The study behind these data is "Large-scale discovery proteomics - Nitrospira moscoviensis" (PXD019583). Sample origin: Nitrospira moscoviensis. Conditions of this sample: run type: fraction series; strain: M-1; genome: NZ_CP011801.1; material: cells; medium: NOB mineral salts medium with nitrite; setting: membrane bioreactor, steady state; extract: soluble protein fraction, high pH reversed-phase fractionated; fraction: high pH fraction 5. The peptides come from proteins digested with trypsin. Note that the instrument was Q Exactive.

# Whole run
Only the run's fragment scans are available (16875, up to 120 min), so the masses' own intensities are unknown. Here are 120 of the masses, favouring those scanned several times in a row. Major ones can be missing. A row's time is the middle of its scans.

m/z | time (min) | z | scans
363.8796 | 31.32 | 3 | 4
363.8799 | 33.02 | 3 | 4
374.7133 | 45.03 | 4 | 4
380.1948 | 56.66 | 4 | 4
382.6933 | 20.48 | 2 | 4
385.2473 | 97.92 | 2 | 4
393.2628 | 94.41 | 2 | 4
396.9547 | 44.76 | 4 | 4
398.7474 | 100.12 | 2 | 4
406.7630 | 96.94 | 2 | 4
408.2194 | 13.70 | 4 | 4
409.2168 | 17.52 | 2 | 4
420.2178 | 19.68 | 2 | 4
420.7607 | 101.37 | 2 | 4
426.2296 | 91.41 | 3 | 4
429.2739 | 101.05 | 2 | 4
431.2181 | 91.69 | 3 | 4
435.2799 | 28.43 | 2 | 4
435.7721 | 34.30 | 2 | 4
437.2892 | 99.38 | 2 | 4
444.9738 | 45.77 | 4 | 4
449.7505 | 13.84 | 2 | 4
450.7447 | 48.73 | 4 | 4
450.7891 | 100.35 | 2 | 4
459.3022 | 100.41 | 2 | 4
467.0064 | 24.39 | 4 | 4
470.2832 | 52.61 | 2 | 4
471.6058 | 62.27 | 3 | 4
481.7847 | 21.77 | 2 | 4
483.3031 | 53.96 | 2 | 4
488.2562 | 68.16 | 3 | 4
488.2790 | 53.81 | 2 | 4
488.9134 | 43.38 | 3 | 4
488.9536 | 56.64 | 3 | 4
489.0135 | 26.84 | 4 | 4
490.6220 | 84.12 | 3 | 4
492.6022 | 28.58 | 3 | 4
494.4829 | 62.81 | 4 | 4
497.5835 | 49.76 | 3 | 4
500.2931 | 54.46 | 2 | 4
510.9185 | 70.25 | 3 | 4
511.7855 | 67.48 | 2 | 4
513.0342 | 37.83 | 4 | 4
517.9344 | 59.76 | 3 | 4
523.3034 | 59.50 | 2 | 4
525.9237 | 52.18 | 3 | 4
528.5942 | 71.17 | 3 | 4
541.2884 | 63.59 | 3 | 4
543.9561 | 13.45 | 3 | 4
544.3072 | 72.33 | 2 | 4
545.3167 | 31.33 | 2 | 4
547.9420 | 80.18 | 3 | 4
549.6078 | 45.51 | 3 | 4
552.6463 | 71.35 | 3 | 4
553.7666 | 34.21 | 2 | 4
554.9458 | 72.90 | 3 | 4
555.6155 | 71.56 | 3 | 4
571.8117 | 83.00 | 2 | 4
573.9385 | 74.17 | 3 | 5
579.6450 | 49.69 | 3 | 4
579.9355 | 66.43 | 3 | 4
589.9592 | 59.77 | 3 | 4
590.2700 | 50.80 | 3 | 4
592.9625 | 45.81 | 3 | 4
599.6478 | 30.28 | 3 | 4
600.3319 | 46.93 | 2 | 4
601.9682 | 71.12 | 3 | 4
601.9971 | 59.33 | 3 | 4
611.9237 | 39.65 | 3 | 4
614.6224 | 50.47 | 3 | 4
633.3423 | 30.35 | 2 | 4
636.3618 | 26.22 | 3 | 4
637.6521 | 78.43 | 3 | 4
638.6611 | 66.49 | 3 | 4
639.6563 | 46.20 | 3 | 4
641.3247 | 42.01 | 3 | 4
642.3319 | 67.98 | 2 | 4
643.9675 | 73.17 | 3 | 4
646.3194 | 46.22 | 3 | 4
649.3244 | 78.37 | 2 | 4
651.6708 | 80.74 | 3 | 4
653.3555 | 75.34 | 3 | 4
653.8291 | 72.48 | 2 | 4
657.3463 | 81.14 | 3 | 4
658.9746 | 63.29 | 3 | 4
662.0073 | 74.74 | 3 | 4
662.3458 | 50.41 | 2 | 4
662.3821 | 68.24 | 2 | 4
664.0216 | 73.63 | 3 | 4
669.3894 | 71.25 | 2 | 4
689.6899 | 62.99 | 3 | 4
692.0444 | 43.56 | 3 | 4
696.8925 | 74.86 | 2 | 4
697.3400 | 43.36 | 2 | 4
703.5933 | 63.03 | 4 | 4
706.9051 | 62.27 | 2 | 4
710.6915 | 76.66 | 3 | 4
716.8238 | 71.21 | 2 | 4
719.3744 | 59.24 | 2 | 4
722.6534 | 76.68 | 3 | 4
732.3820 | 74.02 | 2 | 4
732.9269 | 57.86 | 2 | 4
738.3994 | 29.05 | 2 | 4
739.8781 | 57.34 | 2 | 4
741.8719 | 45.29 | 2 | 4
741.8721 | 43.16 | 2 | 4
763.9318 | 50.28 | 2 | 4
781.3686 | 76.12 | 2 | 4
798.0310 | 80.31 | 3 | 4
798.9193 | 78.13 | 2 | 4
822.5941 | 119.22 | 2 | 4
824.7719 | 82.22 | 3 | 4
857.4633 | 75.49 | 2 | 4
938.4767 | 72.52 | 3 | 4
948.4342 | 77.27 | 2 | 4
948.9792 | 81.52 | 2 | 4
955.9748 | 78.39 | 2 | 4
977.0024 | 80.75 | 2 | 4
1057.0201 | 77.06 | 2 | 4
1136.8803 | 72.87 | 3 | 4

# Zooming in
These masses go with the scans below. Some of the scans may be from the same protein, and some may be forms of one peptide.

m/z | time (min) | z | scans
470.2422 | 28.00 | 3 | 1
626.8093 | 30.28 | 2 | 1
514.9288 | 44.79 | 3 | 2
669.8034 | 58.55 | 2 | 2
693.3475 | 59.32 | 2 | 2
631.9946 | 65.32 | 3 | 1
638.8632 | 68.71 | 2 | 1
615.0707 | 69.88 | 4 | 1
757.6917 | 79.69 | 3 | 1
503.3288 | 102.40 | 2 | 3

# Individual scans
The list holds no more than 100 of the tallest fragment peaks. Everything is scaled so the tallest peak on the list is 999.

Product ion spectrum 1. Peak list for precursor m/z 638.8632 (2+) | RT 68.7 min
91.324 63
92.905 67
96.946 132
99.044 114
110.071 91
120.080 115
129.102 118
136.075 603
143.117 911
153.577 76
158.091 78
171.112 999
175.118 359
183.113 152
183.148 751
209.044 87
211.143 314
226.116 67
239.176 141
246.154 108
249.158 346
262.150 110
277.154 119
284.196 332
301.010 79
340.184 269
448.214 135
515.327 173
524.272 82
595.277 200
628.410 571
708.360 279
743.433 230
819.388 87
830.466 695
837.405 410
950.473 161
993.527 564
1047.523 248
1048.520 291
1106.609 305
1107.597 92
Best candidate: AVLYSDLGLVAR (confidence 0.99)
Fragment annotation: imm. Y (136.075), a2 (143.117), y1-NH3 (158.091), b2 (171.112), y1 (175.118), y2 (246.154), int LY-CO (249.158), int LY (277.154), b3 (284.196), y5 (515.327), y6 (628.410), y7 (743.433), y8 (830.466), y9 (993.527), y10 (1106.609)
Further peaks fit a co-eluting peptide: GAVPIELFGESR (2+, m/z 637.84): y2 (262.150), y4 (448.214), y5 (595.277), y6 (708.360), y7 (837.405)

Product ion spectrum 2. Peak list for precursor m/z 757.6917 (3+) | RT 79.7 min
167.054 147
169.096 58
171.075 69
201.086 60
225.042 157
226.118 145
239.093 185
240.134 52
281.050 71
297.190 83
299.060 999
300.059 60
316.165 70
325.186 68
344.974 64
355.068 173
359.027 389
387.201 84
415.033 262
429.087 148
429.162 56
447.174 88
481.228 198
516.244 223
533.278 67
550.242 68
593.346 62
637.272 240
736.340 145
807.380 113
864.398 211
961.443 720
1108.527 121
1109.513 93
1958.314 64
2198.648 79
Best candidate: unknown

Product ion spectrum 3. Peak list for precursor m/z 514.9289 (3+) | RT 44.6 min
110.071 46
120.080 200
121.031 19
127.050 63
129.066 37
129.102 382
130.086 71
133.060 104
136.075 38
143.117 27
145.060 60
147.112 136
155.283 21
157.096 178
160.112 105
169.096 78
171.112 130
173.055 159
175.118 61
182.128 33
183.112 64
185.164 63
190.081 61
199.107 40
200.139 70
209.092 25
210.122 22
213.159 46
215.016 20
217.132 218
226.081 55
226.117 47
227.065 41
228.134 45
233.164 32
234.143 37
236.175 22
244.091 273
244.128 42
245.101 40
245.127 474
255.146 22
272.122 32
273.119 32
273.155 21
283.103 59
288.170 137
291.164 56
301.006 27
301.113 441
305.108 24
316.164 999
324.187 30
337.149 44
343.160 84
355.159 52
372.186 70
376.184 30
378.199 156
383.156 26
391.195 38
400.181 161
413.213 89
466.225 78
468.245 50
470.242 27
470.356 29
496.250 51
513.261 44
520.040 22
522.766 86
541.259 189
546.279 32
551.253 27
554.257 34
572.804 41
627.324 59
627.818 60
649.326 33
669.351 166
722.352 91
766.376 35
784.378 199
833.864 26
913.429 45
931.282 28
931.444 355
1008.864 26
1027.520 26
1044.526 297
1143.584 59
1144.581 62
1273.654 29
Best candidate: VGDQVLFDKYSGSK (confidence 0.99)
Fragment annotation: imm. F (120.080), a2 (129.102), y1-NH3 (130.086), imm. Y (136.075), y1 (147.112), b2 (157.096), y2 (234.143), a3 (244.128), b3 (272.122), y3-H2O (273.155), y3 (291.164), int GDQ (301.113), int DQV (343.160), a4 (372.186), int LFD (376.184), y4 (378.199), b4-NH3 (383.156), int FDK (391.195), b4 (400.181), y8^2+ (466.225), y9^2+ (522.766), y5 (541.259), int FDKY (554.257), y11-H2O^2+ (627.324), y11-NH3^2+ (627.818), y6 (669.351), y13^2+ (722.352), y7-H2O (766.376), y7 (784.378), y8-H2O (913.429), y8 (931.444), y9 (1044.526), y10 (1143.584), y10 13C (1144.581)

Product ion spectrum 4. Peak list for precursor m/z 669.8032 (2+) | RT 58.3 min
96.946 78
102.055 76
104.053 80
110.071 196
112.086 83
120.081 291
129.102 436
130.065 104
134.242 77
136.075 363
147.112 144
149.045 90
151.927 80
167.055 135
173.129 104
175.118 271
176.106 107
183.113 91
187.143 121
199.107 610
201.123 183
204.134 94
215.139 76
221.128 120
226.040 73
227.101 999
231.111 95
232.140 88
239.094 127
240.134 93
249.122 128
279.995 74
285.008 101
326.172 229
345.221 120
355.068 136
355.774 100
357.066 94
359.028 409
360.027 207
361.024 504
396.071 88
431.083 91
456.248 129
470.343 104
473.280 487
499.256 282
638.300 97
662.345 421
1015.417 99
Best candidate: unknown

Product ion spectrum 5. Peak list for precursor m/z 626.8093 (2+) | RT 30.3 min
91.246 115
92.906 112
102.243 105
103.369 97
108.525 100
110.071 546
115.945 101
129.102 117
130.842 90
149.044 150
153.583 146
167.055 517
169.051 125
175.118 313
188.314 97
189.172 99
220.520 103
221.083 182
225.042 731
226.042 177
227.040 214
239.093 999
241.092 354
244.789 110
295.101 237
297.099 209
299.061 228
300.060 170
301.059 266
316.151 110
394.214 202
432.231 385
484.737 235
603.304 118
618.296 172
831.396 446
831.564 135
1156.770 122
Best candidate: LGNHGGVADAWR (confidence 0.90)
Fragment annotation: imm. H (110.071), y1 (175.118), y3 (432.231), y9^2+ (484.737), y5 (618.296)

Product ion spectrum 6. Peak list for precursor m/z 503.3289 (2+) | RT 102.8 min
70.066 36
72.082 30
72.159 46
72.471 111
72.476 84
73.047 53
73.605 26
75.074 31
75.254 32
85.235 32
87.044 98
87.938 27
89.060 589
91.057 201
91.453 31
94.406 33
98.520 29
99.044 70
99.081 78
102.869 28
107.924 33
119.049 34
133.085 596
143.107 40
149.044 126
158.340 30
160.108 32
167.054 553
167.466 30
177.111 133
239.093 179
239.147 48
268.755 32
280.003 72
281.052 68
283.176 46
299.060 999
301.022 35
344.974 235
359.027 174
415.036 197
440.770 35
Best candidate: no peptide assigned

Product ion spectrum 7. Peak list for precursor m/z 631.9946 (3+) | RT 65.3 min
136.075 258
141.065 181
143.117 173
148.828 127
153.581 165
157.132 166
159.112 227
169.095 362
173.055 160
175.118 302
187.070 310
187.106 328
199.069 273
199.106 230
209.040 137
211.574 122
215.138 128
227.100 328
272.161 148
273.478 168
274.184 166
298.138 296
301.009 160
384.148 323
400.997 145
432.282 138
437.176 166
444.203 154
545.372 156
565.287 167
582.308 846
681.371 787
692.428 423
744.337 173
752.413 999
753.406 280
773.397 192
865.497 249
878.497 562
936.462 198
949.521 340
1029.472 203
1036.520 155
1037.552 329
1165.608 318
Best candidate: AN[Deamidated]GGTAITGLGDLAVGNHVR (confidence 0.90)
Fragment annotation: y1 (175.118), b2 (187.070), int ITG (272.161), y2 (274.184), b5-H2O (384.148), y5-NH3 (565.287), y5 (582.308), y6 (681.371), b9 (744.337), y7 (752.413), y8 (865.497), b12 (1029.472), y10 (1037.552)

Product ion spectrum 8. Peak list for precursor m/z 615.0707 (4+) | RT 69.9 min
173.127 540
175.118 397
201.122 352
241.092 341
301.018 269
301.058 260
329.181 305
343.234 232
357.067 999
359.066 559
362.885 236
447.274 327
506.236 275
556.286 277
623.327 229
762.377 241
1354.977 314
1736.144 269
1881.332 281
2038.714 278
Best candidate: no peptide assigned

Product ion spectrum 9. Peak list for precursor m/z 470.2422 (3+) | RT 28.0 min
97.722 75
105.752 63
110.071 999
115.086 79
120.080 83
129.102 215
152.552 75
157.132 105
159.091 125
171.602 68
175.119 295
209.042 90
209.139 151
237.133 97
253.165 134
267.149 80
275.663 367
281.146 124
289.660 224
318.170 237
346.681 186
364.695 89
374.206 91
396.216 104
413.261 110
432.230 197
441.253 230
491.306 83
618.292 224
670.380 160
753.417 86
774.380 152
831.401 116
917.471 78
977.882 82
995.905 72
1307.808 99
Relative to scan 5, this peptide measures about 156.10 Da heavier. Shared peaks include that scan's y1, y3 and y5.
Best candidate: RLGNHGGVADAWR (confidence 0.99)
Fragment annotation: imm. H (110.071), imm. W (159.091), y1 (175.119), b2-NH3 (253.165), b5-NH3^2+ (281.146), b5^2+ (289.660), b6^2+ (318.170), b7^2+ (346.681), b8^2+ (396.216), a4 (413.261), y3 (432.230), b4 (441.253), y5 (618.292), y7 (774.380), y8 (831.401)

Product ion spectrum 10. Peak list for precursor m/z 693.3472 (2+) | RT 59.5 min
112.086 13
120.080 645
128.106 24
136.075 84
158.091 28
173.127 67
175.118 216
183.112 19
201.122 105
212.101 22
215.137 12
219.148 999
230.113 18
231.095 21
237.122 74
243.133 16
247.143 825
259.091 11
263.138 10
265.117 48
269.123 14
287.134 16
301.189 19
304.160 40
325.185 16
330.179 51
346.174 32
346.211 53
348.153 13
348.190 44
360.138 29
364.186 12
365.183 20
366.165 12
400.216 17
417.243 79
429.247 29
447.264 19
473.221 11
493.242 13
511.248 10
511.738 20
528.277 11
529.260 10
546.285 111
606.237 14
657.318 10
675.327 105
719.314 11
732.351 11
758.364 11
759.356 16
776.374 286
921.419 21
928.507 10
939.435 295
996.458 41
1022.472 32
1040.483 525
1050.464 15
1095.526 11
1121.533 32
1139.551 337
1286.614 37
Best candidate: VFVTYTEELER (confidence 0.99)
Fragment annotation: imm. R-NH3 (112.086), imm. F (120.080), imm. Y (136.075), y1-NH3 (158.091), int VT-CO (173.127), y1 (175.118), int VT-H2O (183.112), int VT (201.122), int EL-CO (215.137), a2 (219.148), int TE (231.095), int TY-CO (237.122), int EL (243.133), b2 (247.143), int EE (259.091), int TY (265.117), y2-NH3 (287.134), y2 (304.160), int FVT-H2O (330.179), int VTY-H2O (346.174), b3 (346.211), int TYT-H2O (348.153), int FVT (348.190), int TEE (360.138), int VTY (364.186), int TYT (366.165), y3-NH3 (400.216), y3 (417.243), b4-H2O (429.247), int TEEL (473.221), int FVTY (511.248), y8-H2O^2+ (511.738), y4-H2O (528.277), y4-NH3 (529.260), y4 (546.285), y5-H2O (657.318), y5 (675.327), y6-H2O (758.364), y6 (776.374), y7-H2O (921.419), y7 (939.435), y8-H2O (1022.472), y8 (1040.483), y9-H2O (1121.533), y9 (1139.551), y10 (1286.614)

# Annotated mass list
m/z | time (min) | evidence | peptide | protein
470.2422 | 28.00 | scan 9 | RLGNHGGVADAWR | Uncharacterized protein (A0A0K2G9X2)
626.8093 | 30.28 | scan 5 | LGNHGGVADAWR | Uncharacterized protein (A0A0K2G9X2)
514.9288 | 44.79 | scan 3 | VGDQVLFDKYSGSK | groS
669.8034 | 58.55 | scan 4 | no label | -
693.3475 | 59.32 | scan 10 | VFVTYTEELER | groS
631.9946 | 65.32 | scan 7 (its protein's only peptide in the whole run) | AN[Deamidated]GGTAITGLGDLAVGNHVR | DUF5666 domain-containing protein (A0A0K2G9C1) (rests on one peptide)
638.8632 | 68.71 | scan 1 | AVLYSDLGLVAR | Uncharacterized protein (A0A0K2G9X2)
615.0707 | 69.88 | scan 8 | no label | -
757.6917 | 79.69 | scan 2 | no label | -
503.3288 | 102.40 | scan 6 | probably a PEG-type polymer or detergent, in a series 44.026 Da apart in neutral mass | -

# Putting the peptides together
- Scans 1, 5 and 9: 3 peptides of Uncharacterized protein (NITMOv2_1320, A0A0K2G9X2). These scans cover residues 128-139 and 160-172 of its 274 residues.
- Scans 3 and 10: 2 peptides of Co-chaperonin GroES (groS, A0A0K2GAU8). These scans cover residues 22-32 and 64-77 of its 99 residues.